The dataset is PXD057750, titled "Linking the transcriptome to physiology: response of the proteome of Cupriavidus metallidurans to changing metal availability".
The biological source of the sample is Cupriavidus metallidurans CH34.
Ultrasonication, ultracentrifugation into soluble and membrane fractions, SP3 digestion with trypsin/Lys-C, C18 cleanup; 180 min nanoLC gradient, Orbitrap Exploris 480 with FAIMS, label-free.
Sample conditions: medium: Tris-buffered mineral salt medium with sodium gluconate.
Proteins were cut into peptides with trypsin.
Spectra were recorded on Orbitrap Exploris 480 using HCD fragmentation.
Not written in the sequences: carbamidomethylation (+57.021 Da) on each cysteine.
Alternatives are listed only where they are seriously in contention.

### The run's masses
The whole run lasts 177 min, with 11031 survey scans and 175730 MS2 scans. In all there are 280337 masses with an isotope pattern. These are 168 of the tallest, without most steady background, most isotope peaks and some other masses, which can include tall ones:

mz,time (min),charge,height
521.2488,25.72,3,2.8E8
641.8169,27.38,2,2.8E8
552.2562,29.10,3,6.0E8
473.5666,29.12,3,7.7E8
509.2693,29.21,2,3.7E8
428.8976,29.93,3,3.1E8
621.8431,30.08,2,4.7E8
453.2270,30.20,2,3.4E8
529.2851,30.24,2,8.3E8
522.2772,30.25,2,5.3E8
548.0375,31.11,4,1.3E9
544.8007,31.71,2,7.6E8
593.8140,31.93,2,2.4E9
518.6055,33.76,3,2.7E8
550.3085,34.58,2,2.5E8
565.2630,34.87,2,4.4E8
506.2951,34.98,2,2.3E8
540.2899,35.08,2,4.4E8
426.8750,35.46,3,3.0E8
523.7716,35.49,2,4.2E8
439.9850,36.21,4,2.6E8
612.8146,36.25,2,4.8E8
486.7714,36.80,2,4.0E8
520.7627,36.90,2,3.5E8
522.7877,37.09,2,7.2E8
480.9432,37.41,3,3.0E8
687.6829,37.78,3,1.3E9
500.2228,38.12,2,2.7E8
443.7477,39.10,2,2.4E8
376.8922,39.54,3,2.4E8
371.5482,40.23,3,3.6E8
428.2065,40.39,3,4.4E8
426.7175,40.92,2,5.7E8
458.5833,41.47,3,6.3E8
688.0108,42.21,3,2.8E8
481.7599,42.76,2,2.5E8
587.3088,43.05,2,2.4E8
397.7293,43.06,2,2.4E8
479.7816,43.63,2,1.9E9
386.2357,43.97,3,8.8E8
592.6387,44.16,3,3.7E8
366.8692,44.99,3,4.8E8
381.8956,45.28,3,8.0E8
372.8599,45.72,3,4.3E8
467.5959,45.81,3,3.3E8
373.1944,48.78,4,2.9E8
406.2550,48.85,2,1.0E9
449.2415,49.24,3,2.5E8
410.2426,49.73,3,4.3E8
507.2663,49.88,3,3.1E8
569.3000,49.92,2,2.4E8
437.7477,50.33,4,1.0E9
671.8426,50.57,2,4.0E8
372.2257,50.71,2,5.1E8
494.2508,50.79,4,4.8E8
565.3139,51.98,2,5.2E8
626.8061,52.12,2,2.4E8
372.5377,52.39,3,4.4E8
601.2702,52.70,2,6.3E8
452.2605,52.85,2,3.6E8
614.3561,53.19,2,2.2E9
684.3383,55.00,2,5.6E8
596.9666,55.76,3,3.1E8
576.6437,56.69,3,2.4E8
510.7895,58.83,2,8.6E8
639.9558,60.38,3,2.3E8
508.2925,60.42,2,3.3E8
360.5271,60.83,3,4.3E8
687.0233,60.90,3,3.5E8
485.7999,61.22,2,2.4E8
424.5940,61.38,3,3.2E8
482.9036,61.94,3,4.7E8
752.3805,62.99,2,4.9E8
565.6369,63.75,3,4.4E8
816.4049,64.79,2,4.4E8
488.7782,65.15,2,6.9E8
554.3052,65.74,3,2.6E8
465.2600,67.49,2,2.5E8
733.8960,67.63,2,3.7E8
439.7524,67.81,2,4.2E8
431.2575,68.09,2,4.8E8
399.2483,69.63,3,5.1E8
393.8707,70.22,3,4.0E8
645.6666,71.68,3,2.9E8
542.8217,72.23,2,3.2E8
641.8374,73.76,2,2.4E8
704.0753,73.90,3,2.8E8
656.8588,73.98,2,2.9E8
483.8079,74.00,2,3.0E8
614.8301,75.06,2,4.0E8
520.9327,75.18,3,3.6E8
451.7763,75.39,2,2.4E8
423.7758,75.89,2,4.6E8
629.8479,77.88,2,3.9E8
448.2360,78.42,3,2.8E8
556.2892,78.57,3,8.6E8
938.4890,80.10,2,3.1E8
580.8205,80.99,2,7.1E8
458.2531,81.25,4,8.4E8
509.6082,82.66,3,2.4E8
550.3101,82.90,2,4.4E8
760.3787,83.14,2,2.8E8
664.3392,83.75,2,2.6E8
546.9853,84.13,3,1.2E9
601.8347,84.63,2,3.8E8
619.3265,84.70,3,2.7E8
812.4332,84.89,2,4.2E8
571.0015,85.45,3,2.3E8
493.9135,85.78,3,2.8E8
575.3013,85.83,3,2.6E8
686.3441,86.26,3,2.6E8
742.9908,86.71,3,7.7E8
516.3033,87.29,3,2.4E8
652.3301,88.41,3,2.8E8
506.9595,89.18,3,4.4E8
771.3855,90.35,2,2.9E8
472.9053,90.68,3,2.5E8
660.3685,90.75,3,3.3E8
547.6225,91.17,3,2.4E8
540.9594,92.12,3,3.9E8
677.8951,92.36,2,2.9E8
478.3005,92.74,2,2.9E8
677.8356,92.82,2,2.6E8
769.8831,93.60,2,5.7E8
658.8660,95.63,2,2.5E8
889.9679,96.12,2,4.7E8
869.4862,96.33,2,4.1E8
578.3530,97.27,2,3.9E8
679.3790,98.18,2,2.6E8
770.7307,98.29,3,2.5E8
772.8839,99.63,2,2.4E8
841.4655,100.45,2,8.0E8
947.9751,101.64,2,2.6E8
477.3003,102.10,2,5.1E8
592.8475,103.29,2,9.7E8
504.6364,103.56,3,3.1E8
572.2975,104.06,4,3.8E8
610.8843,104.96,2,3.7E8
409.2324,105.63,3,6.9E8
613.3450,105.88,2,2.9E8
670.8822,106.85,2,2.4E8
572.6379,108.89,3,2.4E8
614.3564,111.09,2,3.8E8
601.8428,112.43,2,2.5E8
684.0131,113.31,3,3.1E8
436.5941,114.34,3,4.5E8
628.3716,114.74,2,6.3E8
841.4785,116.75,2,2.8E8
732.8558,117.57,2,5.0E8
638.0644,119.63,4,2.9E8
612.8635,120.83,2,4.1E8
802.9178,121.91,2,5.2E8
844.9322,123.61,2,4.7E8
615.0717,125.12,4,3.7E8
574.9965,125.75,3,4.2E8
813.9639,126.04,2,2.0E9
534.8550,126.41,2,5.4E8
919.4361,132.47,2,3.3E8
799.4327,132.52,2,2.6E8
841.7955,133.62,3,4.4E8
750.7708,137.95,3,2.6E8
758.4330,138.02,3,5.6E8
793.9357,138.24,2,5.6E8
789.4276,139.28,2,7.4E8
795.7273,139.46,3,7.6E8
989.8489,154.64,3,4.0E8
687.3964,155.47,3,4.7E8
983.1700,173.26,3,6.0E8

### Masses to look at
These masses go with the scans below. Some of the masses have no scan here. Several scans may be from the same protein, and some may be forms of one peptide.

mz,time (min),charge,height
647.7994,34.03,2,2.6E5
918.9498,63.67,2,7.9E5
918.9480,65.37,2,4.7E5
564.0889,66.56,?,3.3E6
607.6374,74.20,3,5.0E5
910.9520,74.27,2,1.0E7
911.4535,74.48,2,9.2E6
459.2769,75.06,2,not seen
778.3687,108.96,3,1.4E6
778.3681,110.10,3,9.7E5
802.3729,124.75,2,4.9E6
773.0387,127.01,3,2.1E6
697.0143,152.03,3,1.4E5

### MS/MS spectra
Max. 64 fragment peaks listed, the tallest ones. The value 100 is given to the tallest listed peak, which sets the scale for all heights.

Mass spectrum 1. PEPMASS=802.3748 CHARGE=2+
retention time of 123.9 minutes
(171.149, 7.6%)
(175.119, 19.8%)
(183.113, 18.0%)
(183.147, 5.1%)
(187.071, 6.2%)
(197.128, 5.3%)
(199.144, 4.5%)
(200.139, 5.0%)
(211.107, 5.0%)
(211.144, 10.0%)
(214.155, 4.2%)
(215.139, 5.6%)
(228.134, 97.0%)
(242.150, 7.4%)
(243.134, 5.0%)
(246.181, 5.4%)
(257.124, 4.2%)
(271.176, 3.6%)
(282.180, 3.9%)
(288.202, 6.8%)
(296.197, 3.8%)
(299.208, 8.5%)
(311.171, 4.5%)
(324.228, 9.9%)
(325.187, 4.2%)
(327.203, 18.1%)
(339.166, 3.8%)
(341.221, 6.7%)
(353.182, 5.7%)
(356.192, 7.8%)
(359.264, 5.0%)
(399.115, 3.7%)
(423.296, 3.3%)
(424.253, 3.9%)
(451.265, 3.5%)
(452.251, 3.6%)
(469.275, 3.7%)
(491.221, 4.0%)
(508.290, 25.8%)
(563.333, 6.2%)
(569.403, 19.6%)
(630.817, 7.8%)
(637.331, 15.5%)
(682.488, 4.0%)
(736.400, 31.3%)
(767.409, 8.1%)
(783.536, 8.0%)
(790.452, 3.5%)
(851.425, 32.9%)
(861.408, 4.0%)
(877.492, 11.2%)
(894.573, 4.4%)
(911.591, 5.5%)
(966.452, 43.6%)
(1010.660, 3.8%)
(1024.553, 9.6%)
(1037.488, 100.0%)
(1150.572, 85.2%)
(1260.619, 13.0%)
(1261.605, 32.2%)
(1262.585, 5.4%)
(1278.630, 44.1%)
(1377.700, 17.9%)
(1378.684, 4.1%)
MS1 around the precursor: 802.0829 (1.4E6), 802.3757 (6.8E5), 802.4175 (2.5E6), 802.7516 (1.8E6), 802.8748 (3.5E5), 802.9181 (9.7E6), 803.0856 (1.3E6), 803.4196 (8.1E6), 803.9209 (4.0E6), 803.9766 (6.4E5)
First choice: EDGDYFSQVGALFR (confidence 0.85)
From: catalase (katA, Q1LBL8)
Marked peaks:
y1: 175.12
b4-18: 399.12
y5: 563.33
y7: 790.45
y8: 877.49
y9: 1024.55
Probably co-isolated: GAVVQLADDVEGYLR (2+, m/z 802.92): b3 228.13, y2 288.20, b4 327.20, y3 451.27, y4 508.29, y5 637.33, y6 736.40, y7 851.43, y8 966.45, y9 1037.49, y10 1150.57, y11 1278.63, y12 1377.70

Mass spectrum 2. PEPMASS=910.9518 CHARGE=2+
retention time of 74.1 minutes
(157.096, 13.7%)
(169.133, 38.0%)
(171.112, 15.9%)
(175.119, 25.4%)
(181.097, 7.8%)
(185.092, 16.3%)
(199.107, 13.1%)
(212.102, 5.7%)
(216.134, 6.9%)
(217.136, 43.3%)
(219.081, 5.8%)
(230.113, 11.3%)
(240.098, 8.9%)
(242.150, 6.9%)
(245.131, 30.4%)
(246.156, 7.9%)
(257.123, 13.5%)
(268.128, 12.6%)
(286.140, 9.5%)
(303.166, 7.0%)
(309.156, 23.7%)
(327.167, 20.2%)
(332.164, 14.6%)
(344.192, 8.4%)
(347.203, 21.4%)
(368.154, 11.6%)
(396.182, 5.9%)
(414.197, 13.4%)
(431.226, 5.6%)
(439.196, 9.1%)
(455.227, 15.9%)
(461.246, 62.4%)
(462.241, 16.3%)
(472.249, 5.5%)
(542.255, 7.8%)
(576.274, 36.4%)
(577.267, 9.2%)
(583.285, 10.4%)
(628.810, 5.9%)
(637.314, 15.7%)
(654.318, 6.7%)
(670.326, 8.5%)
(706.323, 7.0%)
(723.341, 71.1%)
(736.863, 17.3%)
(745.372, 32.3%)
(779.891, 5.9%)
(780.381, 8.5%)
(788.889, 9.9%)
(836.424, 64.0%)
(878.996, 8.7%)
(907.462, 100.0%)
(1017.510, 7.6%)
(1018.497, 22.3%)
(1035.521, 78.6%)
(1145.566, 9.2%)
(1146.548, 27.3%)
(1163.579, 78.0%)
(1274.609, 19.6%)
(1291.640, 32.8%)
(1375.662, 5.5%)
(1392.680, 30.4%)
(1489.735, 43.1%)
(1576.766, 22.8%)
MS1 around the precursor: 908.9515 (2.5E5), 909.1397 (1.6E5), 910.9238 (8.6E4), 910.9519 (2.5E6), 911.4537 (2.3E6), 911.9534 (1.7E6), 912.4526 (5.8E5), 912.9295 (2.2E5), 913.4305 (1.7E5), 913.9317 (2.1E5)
First choice: LMSPTQQQALFDNTAR (confidence 0.99)
From: catalase (katA, Q1LBL8)
Marked peaks:
int(SP-28): 157.10
int(PT-28): 171.11
y1: 175.12
int(PT-18): 181.10
int(SP): 185.09
int(PT): 199.11
int(TQ-18): 212.10
a2: 217.14
int(MS): 219.08
int(TQ): 230.11
b2: 245.13
y2: 246.16
int(QQ): 257.12
int(SPT-18): 268.13
int(SPT): 286.14
int(PTQ-18): 309.16
int(PTQ): 327.17
b3: 332.16
y3: 347.20
int(SPTQ): 414.20
int(PTQQ): 455.23
y4: 461.25
y5: 576.27
int(PTQQQ): 583.29
y11-18^2: 637.31
int(PTQQQA): 654.32
y6: 723.34
y13-17^2: 736.86
y13^2: 745.37
y14-18^2: 779.89
y14-17^2: 780.38
y14^2: 788.89
y7: 836.42
y8: 907.46
y9-18: 1017.51
y9-17: 1018.50
y9: 1035.52
y10-18: 1145.57
y10-17: 1146.55
y10: 1163.58
y11-17: 1274.61
y11: 1291.64
y12-17: 1375.66
y12: 1392.68
y13: 1489.74
y14: 1576.77

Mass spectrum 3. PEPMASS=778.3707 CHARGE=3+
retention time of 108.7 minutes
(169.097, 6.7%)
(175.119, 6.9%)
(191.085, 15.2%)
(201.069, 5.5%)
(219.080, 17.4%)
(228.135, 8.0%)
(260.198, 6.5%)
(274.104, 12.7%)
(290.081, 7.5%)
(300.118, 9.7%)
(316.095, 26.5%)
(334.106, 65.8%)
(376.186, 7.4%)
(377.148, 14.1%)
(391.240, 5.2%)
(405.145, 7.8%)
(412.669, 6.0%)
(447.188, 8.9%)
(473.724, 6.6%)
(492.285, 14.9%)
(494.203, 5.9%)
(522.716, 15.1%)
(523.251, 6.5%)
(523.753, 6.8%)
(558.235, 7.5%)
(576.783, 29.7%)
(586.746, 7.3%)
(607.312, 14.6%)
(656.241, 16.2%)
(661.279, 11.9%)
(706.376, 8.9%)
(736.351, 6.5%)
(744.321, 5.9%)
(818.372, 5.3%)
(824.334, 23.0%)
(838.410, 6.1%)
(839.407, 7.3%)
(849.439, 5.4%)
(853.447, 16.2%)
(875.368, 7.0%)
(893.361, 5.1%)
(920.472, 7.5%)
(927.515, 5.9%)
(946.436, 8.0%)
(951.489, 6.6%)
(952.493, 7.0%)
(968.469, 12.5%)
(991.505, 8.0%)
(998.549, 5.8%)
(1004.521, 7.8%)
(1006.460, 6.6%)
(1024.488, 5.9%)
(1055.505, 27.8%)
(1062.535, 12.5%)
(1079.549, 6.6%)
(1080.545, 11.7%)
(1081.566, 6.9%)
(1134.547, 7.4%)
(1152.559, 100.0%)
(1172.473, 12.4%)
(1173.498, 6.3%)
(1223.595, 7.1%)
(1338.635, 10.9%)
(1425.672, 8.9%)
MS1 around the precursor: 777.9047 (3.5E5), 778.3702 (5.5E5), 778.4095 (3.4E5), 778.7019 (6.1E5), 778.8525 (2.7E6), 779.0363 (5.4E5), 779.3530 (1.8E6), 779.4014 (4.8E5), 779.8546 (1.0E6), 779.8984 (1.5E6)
First choice: HCTAADPAYGAGVAAAIEM(+15.99)IEAK (confidence 0.99)
From: catalase (katA, Q1LBL8)
Marked peaks:
int(AGV): 228.14
b7^2: 377.15
b8^2: 412.67
int(DPAY): 447.19
b9^2: 494.20
b10^2: 522.72
b11^2: 558.24
b12^2: 586.75
y5: 607.31
b6: 656.24
y6: 736.35
b8: 824.33
y7: 849.44
y8: 920.47
y9-64: 927.52
y9: 991.51
y10-64: 998.55
y10: 1062.54
b12: 1172.47
Probably co-isolated: MSDAPSDFVDTMLK (2+, m/z 778.85): b2 219.08, y2 260.20, b3 334.11, b4 405.15, y4 492.29, y6 706.38, y7 853.45, y8 968.47, y9 1055.51, y10 1152.56, y11 1223.60

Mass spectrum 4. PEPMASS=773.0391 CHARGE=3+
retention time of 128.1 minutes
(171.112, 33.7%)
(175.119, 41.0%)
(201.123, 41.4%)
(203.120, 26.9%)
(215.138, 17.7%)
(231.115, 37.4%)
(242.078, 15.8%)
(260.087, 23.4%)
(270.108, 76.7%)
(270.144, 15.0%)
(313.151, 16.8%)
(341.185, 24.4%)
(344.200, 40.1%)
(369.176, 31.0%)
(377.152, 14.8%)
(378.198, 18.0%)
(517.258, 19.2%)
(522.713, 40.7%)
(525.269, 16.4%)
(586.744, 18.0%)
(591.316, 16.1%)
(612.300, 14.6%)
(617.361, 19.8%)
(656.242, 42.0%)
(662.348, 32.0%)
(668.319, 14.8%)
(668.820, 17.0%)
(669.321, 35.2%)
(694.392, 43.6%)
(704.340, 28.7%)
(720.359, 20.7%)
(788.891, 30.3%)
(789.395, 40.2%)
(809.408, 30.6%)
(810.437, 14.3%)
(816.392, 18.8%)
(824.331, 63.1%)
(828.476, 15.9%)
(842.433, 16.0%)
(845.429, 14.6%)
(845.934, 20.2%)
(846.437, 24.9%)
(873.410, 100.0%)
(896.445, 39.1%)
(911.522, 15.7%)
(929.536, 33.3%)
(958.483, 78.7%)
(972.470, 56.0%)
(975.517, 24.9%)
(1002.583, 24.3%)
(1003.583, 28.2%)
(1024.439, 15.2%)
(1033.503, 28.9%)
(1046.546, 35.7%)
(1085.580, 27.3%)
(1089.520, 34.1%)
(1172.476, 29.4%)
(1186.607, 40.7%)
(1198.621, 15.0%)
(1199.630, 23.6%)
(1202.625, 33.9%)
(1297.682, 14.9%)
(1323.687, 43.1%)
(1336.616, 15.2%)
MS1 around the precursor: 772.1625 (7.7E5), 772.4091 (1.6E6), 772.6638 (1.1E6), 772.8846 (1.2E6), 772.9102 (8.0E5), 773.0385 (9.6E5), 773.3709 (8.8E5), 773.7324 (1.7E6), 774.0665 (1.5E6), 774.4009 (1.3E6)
Compared with scan 3, this peptide measures about 15.99 Da lighter. Shared peaks include scan 3's b6, b7^2, b8, b10^2, b12 and b12^2. Moved by the same mass: that scan's y5 to 591.32, y6 to 720.36, y9 to 975.52, y10 to 1046.55.
First choice: HCTAADPAYGAGVAAAIEMIEAK (confidence 0.90)
From: catalase (katA, Q1LBL8)
Marked peaks:
y2-17: 201.12
b7^2: 377.15
b10^2: 522.71
b12^2: 586.74
y5: 591.32
b6: 656.24
y6: 720.36
b8: 824.33
y9-17: 958.48
y9: 975.52
y10: 1046.55
b12: 1172.48

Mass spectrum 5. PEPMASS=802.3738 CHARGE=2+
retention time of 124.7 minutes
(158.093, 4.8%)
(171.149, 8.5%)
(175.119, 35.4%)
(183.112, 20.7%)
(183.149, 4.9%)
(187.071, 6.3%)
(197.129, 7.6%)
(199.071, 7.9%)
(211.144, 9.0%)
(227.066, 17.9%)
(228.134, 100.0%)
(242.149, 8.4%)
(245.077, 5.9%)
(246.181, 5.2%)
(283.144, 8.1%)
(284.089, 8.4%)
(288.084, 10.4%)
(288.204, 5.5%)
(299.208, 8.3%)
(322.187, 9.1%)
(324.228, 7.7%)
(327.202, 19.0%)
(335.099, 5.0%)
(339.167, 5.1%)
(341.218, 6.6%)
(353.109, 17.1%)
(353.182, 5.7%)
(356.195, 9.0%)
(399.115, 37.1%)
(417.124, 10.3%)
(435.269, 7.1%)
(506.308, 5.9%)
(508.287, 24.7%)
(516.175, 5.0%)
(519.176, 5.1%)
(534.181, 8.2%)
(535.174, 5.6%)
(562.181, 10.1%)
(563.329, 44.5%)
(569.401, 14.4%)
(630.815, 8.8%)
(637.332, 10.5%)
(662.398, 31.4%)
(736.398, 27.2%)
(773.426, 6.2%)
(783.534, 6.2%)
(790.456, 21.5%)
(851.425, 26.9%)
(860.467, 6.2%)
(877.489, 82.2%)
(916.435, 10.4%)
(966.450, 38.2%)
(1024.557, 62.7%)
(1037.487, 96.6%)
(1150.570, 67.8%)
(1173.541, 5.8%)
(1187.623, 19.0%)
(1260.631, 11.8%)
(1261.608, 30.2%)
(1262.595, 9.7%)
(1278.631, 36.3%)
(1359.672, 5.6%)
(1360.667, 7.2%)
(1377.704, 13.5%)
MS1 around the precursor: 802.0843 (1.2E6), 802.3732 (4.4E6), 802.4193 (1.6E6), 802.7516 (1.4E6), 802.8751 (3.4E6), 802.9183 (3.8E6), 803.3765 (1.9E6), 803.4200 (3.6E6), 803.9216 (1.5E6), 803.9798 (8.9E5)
Same precursor as scan 1. Recurring here: that scan's y1, y5, y7, y8 and y9.
First choice: EDGDYFSQVGALFR (confidence 0.99)
From: catalase (katA, Q1LBL8)
Marked peaks:
y1-17: 158.09
y1: 175.12
b2-18: 227.07
int(GAL): 242.15
b2: 245.08
b3-18: 284.09
int(DGD): 288.08
y2: 322.19
int(VGAL): 341.22
int(QVGA): 356.20
b4-18: 399.12
b4: 417.12
y3: 435.27
y4: 506.31
b5-18: 562.18
y5: 563.33
y6: 662.40
y7-17: 773.43
y7: 790.46
y8-17: 860.47
y8: 877.49
y9: 1024.56
y10: 1187.62
y12: 1359.67
y12 isotope: 1360.67
Probably co-isolated: GAVVQLADDVEGYLR (2+, m/z 802.92): b3 228.13, y2 288.20, b4 327.20, y4 508.29, y5 637.33, y6 736.40, y7 851.43, y8 966.45, y9 1037.49, y10 1150.57, y11 1278.63, y12 1377.70

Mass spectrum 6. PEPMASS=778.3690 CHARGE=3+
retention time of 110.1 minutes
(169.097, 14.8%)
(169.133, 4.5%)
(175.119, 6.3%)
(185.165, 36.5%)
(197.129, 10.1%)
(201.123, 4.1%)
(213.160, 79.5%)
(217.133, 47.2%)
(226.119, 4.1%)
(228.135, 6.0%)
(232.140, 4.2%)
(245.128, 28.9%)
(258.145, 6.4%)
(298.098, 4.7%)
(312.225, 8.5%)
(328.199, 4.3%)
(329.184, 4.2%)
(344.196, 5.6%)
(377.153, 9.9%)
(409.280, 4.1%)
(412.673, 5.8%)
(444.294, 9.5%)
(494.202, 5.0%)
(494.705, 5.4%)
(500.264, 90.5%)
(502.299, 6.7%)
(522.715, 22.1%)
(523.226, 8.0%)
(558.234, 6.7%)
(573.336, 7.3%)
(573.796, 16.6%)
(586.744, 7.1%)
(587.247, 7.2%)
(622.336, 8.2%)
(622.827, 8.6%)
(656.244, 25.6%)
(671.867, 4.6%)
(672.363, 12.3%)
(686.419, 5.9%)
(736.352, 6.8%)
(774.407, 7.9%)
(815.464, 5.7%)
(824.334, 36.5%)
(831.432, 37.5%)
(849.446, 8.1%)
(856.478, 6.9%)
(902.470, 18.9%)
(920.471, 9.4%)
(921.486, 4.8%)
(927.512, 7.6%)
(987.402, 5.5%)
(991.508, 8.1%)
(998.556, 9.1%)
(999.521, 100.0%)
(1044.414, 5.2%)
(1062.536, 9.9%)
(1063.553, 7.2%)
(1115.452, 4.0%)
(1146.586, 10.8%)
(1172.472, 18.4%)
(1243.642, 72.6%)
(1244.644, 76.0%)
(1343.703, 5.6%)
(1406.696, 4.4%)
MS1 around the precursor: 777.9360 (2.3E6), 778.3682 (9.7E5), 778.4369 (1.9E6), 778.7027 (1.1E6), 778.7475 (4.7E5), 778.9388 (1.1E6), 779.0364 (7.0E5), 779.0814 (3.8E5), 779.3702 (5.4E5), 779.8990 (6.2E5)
The same precursor as scan 3. Shared peaks include scan 3's b11^2, b12, b12^2, y6, y7, y8, y9 and y10.
First choice: HCTAADPAYGAGVAAAIEM(+15.99)IEAK (confidence 0.99)
From: catalase (katA, Q1LBL8)
Marked peaks:
y2-17: 201.12
int(AGV): 228.14
b2: 298.10
y3-18: 329.18
b7^2: 377.15
b8^2: 412.67
b9^2: 494.20
b9^2 isotope: 494.71
b10^2: 522.72
b11^2: 558.23
b12^2: 586.74
b12^2 isotope: 587.25
b6: 656.24
y6: 736.35
b8: 824.33
y7-18: 831.43
y7: 849.45
y8-64: 856.48
y8-18: 902.47
y8: 920.47
y9-64: 927.51
b9: 987.40
y9: 991.51
y10-64: 998.56
b10: 1044.41
y10: 1062.54
b11: 1115.45
b12: 1172.47
Probably co-isolated: LVVPFPAGGGTDVIGR (2+, m/z 777.94): y1 175.12, b2 213.16, y2 232.14, b3 312.23, b4 409.28, y4 444.29, y8 774.41, y11 999.52, y12 1146.59, y13 1243.64

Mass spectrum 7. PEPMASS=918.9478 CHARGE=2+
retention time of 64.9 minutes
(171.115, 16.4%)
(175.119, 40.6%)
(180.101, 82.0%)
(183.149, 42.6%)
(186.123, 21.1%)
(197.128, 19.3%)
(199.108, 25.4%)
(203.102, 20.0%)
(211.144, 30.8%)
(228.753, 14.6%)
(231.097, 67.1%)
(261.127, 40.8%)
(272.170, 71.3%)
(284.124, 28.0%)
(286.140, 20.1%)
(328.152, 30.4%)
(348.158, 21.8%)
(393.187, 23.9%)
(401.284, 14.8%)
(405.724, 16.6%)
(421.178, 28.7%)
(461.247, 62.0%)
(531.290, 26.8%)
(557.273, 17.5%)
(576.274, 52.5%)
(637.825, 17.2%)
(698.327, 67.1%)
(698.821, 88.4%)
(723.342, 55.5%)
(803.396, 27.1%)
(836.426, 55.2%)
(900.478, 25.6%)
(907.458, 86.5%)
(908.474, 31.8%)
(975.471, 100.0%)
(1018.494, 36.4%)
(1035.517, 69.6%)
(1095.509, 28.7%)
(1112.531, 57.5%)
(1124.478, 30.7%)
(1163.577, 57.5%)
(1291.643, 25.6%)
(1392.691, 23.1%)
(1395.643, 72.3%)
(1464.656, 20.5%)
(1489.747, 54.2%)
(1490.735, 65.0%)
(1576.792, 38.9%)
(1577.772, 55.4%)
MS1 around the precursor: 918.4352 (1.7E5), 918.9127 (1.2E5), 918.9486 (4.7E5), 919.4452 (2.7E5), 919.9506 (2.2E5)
Relative to scan 2, the neutral mass is about 15.99 Da heavier. The peaks in common include scan 2's y7, y8, y9, y10, y11, y12, y13 and y14. Shifted by that mass: that scan's b2 to 261.13, b3 to 348.16.
First choice: LM(+15.99)SPTQQQALFDNTAR (confidence 0.99)
From: catalase (katA, Q1LBL8)
Marked peaks:
y1: 175.12
b2-64: 197.13
b2: 261.13
int(SPT): 286.14
b3: 348.16
y4: 461.25
y5: 576.27
y6: 723.34
y7: 836.43
y8: 907.46
y9-17: 1018.49
y9: 1035.52
y10: 1163.58
y11: 1291.64
y12: 1392.69
y13: 1489.75
y14: 1576.79

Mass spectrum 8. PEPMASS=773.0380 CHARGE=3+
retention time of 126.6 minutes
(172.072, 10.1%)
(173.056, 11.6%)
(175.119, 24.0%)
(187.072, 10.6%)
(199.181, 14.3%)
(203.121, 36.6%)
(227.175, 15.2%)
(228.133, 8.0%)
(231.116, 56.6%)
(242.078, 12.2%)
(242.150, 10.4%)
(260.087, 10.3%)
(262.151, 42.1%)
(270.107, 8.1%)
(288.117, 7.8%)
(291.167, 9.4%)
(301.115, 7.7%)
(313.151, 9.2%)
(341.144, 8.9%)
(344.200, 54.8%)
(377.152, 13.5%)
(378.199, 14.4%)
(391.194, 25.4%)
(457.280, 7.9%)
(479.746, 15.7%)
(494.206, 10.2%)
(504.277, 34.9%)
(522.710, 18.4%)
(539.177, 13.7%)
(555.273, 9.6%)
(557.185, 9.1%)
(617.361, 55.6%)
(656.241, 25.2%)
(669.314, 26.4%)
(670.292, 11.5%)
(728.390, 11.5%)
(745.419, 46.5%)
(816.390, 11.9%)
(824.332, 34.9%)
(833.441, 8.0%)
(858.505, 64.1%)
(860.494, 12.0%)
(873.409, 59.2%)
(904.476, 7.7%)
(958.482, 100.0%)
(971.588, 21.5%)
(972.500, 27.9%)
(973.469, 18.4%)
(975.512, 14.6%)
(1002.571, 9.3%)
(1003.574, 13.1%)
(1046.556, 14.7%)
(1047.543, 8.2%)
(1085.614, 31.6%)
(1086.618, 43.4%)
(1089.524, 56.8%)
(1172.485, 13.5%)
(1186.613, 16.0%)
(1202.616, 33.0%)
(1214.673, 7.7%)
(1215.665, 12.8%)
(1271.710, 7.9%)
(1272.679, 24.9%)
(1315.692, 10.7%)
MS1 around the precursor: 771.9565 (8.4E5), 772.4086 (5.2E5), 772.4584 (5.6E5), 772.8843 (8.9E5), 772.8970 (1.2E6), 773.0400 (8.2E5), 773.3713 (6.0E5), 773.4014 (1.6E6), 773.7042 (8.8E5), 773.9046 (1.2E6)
Same precursor as scan 4, but 2 min earlier. The peaks in common include scan 4's b6, b7^2, b8, b10^2, b12, y9 and y10.
First choice: HCTAADPAYGAGVAAAIEMIEAK (confidence 0.90)
From: catalase (katA, Q1LBL8)
Marked peaks:
int(AGV): 228.13
int(VAA): 242.15
a2: 270.11
b7^2: 377.15
y9-17^2: 479.75
b9^2: 494.21
b10^2: 522.71
b6: 656.24
b8: 824.33
y7: 833.44
y8: 904.48
y9-17: 958.48
y9: 975.51
y10: 1046.56
b12: 1172.49
Probably co-isolated: GNTGENLLQLLESR (2+, m/z 772.41): b2 172.07, y1 175.12, y2 262.15, y3 391.19, y4 504.28, y5 617.36, y6 745.42, y7 858.51, y8 971.59, y10 1214.67

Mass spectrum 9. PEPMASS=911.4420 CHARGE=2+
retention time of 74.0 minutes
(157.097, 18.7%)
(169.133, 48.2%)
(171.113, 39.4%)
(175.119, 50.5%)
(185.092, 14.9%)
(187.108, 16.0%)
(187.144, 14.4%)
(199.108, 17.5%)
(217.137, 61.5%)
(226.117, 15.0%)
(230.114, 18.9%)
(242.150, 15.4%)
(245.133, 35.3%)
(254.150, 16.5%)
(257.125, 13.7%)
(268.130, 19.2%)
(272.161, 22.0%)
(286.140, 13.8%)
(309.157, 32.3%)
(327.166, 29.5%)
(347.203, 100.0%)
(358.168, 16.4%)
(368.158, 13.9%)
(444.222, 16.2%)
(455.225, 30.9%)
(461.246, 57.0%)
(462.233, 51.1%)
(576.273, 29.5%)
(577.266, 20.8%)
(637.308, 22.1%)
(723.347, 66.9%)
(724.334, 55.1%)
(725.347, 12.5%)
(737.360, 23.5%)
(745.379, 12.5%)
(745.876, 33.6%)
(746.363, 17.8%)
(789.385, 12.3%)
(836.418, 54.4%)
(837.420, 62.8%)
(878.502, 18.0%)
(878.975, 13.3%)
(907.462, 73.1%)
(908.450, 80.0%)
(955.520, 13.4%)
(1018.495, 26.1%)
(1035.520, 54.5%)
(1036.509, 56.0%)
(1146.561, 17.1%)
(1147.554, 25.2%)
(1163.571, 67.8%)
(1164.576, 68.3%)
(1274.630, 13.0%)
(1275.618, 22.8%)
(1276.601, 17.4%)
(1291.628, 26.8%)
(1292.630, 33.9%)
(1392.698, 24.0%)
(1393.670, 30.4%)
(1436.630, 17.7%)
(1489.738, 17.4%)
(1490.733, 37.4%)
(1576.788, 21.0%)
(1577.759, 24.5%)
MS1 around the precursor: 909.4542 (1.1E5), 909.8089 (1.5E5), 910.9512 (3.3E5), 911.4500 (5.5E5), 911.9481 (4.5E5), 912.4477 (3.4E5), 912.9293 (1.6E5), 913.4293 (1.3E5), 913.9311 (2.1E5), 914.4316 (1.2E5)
Compared with scan 2, the neutral mass is about 0.98 Da heavier. The peaks in common include scan 2's b2, y1 and y3. Moved by the same mass: that scan's y4 to 462.23, y5 to 577.27, y6 to 724.33, y7 to 837.42, y8 to 908.45.
First choice: LMSPTQQQALFDN(+0.98)TAR (confidence 0.75); else LMSPTQQQ(+0.98)ALFDNTAR (confidence 0.10); else LMSPTQQ(+0.98)QALFDNTAR (confidence 0.05); else LMSPTQ(+0.98)QQALFDNTAR (confidence 0.05)
These differ only in where the modification sits.
From: catalase (katA, Q1LBL8)
Marked peaks (top candidate):
int(SP-28): 157.10
int(PT-28): 171.11
y1: 175.12
int(SP): 185.09
int(PT): 199.11
a2: 217.14
int(TQ): 230.11
b2: 245.13
int(QQ): 257.13
int(SPT-18): 268.13
int(SPT): 286.14
int(PTQ-18): 309.16
int(PTQ): 327.17
y3: 347.20
y4-18: 444.22
int(PTQQ): 455.23
y4: 462.23
y5: 577.27
y6: 724.33
y13-17^2: 737.36
y13^2: 745.88
y14^2: 789.39
y7: 837.42
y8: 908.45
y9-18: 1018.50
y9: 1036.51
y10-18: 1146.56
y10-17: 1147.55
y10: 1164.58
y11-18: 1274.63
y11-17: 1275.62
y11: 1292.63
y12: 1393.67
y13: 1490.73
y14: 1577.76

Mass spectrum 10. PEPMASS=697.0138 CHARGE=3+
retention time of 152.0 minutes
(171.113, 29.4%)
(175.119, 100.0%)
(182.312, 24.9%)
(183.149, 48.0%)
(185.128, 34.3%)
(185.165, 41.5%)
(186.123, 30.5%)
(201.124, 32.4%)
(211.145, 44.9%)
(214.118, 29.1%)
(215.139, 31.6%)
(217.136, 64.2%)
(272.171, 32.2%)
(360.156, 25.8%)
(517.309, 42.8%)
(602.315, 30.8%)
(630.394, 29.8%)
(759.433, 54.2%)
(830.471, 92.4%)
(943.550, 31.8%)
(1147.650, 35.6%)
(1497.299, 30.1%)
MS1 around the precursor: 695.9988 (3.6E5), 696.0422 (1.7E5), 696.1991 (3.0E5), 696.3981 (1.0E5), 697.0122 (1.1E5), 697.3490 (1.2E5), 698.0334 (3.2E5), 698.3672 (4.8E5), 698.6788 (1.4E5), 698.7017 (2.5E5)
First choice: EWVAMDDEAVIAELTQIR (confidence 0.90)
From: DNA-3-methyladenine glycosylase II (Rmet_1086, Q1LPF4)
Marked peaks:
y1: 175.12
y4: 517.31
y5: 630.39
y6: 759.43
y7: 830.47
y8: 943.55

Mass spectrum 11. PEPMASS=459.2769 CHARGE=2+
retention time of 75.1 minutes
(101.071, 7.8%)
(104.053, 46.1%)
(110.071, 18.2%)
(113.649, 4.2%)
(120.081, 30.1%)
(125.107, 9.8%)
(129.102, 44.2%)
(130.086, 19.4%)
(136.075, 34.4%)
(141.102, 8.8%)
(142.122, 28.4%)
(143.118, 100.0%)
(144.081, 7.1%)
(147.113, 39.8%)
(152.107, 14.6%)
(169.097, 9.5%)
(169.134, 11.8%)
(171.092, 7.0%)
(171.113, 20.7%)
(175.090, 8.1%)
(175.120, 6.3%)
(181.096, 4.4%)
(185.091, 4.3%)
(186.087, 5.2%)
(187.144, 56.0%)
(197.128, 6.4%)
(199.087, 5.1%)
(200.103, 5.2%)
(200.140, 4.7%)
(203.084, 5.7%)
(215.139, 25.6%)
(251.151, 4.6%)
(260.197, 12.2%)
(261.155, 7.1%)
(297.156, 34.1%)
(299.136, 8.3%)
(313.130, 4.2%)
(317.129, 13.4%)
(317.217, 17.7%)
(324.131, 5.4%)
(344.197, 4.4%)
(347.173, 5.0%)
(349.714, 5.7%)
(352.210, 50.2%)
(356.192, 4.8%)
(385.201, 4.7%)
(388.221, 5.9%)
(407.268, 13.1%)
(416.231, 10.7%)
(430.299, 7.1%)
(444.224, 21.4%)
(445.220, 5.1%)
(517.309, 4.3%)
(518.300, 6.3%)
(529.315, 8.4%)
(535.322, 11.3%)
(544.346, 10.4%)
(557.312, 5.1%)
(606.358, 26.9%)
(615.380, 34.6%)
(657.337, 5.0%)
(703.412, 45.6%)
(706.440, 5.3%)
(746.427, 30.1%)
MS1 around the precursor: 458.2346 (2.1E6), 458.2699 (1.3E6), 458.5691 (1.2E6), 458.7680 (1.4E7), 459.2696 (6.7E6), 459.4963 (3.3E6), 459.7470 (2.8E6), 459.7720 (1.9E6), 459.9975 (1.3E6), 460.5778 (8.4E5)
First choice: LTPAQFLK (confidence 0.98)
From: DNA-3-methyladenine glycosylase II (Rmet_1086, Q1LPF4)
Marked peaks:
imm. Q: 101.07
imm. F: 120.08
y1-18: 129.10
y1-17: 130.09
y1: 147.11
a2: 187.14
b2-18: 197.13
b2: 215.14
y2: 260.20
int(PAQ): 297.16
int(AQF): 347.17
y6^2: 352.21
y3: 407.27
int(PAQF): 444.22
y4-17: 518.30
y4: 535.32
int(PAQFL): 557.31
y5: 606.36
y6: 703.41

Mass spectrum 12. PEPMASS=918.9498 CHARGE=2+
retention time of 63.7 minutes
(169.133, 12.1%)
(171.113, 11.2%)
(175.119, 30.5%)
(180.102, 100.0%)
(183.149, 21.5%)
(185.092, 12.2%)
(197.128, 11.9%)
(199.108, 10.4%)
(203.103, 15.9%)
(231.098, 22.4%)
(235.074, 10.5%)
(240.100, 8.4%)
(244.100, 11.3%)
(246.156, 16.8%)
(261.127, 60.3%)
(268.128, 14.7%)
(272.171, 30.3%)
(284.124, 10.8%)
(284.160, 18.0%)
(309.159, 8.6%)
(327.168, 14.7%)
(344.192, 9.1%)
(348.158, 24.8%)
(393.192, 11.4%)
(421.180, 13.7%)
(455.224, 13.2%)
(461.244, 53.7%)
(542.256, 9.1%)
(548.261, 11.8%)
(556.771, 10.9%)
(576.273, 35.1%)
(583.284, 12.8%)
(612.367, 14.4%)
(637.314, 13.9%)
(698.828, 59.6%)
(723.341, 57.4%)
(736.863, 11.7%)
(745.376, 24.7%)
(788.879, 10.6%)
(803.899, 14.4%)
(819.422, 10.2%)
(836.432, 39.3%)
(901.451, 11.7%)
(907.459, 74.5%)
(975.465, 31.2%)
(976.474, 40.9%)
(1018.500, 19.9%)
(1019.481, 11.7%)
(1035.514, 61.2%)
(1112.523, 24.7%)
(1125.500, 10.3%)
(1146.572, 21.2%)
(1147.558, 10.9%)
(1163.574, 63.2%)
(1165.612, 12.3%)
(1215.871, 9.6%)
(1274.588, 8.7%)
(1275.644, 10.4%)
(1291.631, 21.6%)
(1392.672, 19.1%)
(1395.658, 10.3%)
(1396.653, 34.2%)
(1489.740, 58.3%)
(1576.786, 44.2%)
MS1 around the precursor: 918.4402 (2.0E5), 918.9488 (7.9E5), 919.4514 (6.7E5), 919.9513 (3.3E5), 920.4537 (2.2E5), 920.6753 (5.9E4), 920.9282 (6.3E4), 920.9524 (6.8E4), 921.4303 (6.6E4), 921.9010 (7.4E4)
The same precursor as scan 7. Shared peaks include scan 7's y7, y8, y9, y10, y11, y12, y13 and y14.
First choice: LM(+15.99)SPTQQQALFDNTAR (confidence 0.99)
From: catalase (katA, Q1LBL8)
Marked peaks:
int(PT-28): 171.11
y1: 175.12
int(SP): 185.09
b2-64: 197.13
int(PT): 199.11
int(M(+15.99)S): 235.07
y2: 246.16
b2: 261.13
b3-64: 284.16
int(PTQ): 327.17
b3: 348.16
int(PTQQ): 455.22
y4: 461.24
y5: 576.27
int(PTQQQ): 583.28
y11-18^2: 637.31
y6: 723.34
y13-17^2: 736.86
y13^2: 745.38
y14^2: 788.88
y7: 836.43
y8: 907.46
y9-17: 1018.50
y9: 1035.51
y10-17: 1146.57
y10: 1163.57
y11-17: 1274.59
y11: 1291.63
y12: 1392.67
y13: 1489.74
y14: 1576.79

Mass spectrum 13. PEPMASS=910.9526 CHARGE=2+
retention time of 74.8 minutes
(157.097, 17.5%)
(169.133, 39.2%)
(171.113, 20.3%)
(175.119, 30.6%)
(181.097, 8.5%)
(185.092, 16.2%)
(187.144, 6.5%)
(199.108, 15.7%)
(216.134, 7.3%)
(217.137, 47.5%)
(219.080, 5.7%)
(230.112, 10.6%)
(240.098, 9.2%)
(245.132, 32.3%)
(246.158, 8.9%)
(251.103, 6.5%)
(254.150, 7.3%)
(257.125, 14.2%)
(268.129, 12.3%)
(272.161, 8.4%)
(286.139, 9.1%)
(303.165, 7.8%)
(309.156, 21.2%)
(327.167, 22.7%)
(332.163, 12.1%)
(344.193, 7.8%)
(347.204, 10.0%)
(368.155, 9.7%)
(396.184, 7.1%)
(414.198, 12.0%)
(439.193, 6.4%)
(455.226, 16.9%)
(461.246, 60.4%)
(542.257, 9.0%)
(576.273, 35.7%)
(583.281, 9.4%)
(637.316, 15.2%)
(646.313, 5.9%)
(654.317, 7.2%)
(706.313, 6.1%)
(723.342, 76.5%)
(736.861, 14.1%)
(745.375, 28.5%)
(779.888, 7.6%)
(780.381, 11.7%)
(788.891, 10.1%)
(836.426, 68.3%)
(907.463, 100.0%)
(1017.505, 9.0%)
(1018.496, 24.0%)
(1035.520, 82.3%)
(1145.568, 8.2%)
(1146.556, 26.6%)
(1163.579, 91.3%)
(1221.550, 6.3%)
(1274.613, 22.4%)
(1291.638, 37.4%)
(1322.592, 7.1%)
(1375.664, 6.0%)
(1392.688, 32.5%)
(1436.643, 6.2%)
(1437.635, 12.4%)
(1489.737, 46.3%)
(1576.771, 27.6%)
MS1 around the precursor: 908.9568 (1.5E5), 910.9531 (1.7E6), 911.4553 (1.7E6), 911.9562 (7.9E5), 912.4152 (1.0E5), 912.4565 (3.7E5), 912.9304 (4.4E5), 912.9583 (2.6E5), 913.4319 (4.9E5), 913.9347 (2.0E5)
The same precursor as scan 2. Shared peaks include that scan's y9, y10, y11, y12, y13, y13^2, y14 and y14^2.
First choice: LMSPTQQQALFDNTAR (confidence 0.99)
From: catalase (katA, Q1LBL8)
Marked peaks:
int(SP-28): 157.10
int(PT-28): 171.11
y1: 175.12
int(PT-18): 181.10
int(SP): 185.09
int(PT): 199.11
a2: 217.14
int(MS): 219.08
int(TQ): 230.11
b2: 245.13
y2: 246.16
int(QQ): 257.13
int(SPT-18): 268.13
int(SPT): 286.14
int(PTQ-18): 309.16
int(PTQ): 327.17
b3: 332.16
y3: 347.20
int(SPTQ): 414.20
int(PTQQ): 455.23
y4: 461.25
y5: 576.27
int(PTQQQ): 583.28
y11-18^2: 637.32
int(PTQQQA): 654.32
y6-17: 706.31
y6: 723.34
y13-17^2: 736.86
y13^2: 745.38
y14-18^2: 779.89
y14-17^2: 780.38
y14^2: 788.89
y7: 836.43
y8: 907.46
y9-18: 1017.51
y9-17: 1018.50
y9: 1035.52
y10-18: 1145.57
y10-17: 1146.56
y10: 1163.58
y11-17: 1274.61
y11: 1291.64
y12-17: 1375.66
y12: 1392.69
y13: 1489.74
y14: 1576.77

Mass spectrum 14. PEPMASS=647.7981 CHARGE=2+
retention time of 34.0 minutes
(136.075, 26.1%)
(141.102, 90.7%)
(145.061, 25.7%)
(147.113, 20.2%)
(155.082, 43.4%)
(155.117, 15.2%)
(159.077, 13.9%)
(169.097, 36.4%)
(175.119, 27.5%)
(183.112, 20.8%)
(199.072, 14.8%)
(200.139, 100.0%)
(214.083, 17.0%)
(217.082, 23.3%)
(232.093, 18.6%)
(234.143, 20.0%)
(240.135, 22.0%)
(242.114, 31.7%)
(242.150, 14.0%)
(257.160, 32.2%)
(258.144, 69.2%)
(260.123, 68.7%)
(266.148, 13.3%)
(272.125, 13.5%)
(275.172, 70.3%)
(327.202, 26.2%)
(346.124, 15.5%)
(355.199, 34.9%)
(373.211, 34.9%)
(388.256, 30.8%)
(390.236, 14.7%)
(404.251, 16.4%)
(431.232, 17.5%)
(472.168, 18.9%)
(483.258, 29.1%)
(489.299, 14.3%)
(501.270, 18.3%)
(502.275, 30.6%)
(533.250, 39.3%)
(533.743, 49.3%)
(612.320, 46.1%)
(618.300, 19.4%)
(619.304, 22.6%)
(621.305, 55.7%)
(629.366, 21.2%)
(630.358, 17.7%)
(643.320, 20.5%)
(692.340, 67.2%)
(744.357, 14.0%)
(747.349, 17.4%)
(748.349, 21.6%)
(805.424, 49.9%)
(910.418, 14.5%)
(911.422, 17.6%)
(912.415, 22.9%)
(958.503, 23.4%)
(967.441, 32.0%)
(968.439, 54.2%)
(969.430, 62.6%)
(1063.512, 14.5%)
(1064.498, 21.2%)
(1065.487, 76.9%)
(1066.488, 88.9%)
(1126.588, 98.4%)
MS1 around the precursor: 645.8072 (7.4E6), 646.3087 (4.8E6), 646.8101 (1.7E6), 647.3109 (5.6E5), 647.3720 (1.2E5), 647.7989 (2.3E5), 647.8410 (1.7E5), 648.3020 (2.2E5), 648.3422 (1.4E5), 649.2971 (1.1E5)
First choice: SGSEELAGCGLSK (confidence 0.99)
From: DNA-3-methyladenine glycosylase II (Rmet_1086, Q1LPF4)
Marked peaks:
b2: 145.06
y1: 147.11
b3-18: 214.08
b3: 232.09
y2: 234.14
y4: 404.25
b5-18: 472.17
y6: 621.31
y7: 692.34
y8: 805.42
y10: 1063.51
Probably co-isolated: APPATLTPDQQR (2+, m/z 647.84): b2 169.10, y1 175.12, b3 266.15, y5 643.32, y8 958.50, y10 1126.59

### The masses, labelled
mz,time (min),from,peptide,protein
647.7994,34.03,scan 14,SGSEELAGCGLSK,DNA-3-methyladenine glycosylase II (Q1LPF4)
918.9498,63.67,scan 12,LM(+15.99)SPTQQQALFDNTAR,katA
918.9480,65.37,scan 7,LM(+15.99)SPTQQQALFDNTAR,katA
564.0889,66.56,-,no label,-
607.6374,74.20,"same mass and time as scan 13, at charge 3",LMSPTQQQALFDNTAR,katA
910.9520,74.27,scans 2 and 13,LMSPTQQQALFDNTAR,katA
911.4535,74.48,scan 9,LMSPTQQQALFDN(+0.98)TAR (site uncertain),katA
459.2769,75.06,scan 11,LTPAQFLK,DNA-3-methyladenine glycosylase II (Q1LPF4)
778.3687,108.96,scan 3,HCTAADPAYGAGVAAAIEM(+15.99)IEAK,katA
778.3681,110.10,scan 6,HCTAADPAYGAGVAAAIEM(+15.99)IEAK,katA
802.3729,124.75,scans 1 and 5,EDGDYFSQVGALFR,katA
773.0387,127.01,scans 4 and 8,HCTAADPAYGAGVAAAIEMIEAK,katA
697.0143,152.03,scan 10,EWVAMDDEAVIAELTQIR,DNA-3-methyladenine glycosylase II (Q1LPF4)

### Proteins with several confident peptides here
- Scans 1, 2, 3, 4, 5, 6, 7, 8, 9, 12 and 13: 3 peptides of catalase (katA, Q1LBL8). These scans cover residues 414-443 and 459-481 of its 481 residues.
- Scans 10, 11 and 14: 3 peptides of DNA-3-methyladenine glycosylase II (Rmet_1086, Q1LPF4). These scans cover residues 126-146 and 168-185 of its 261 residues.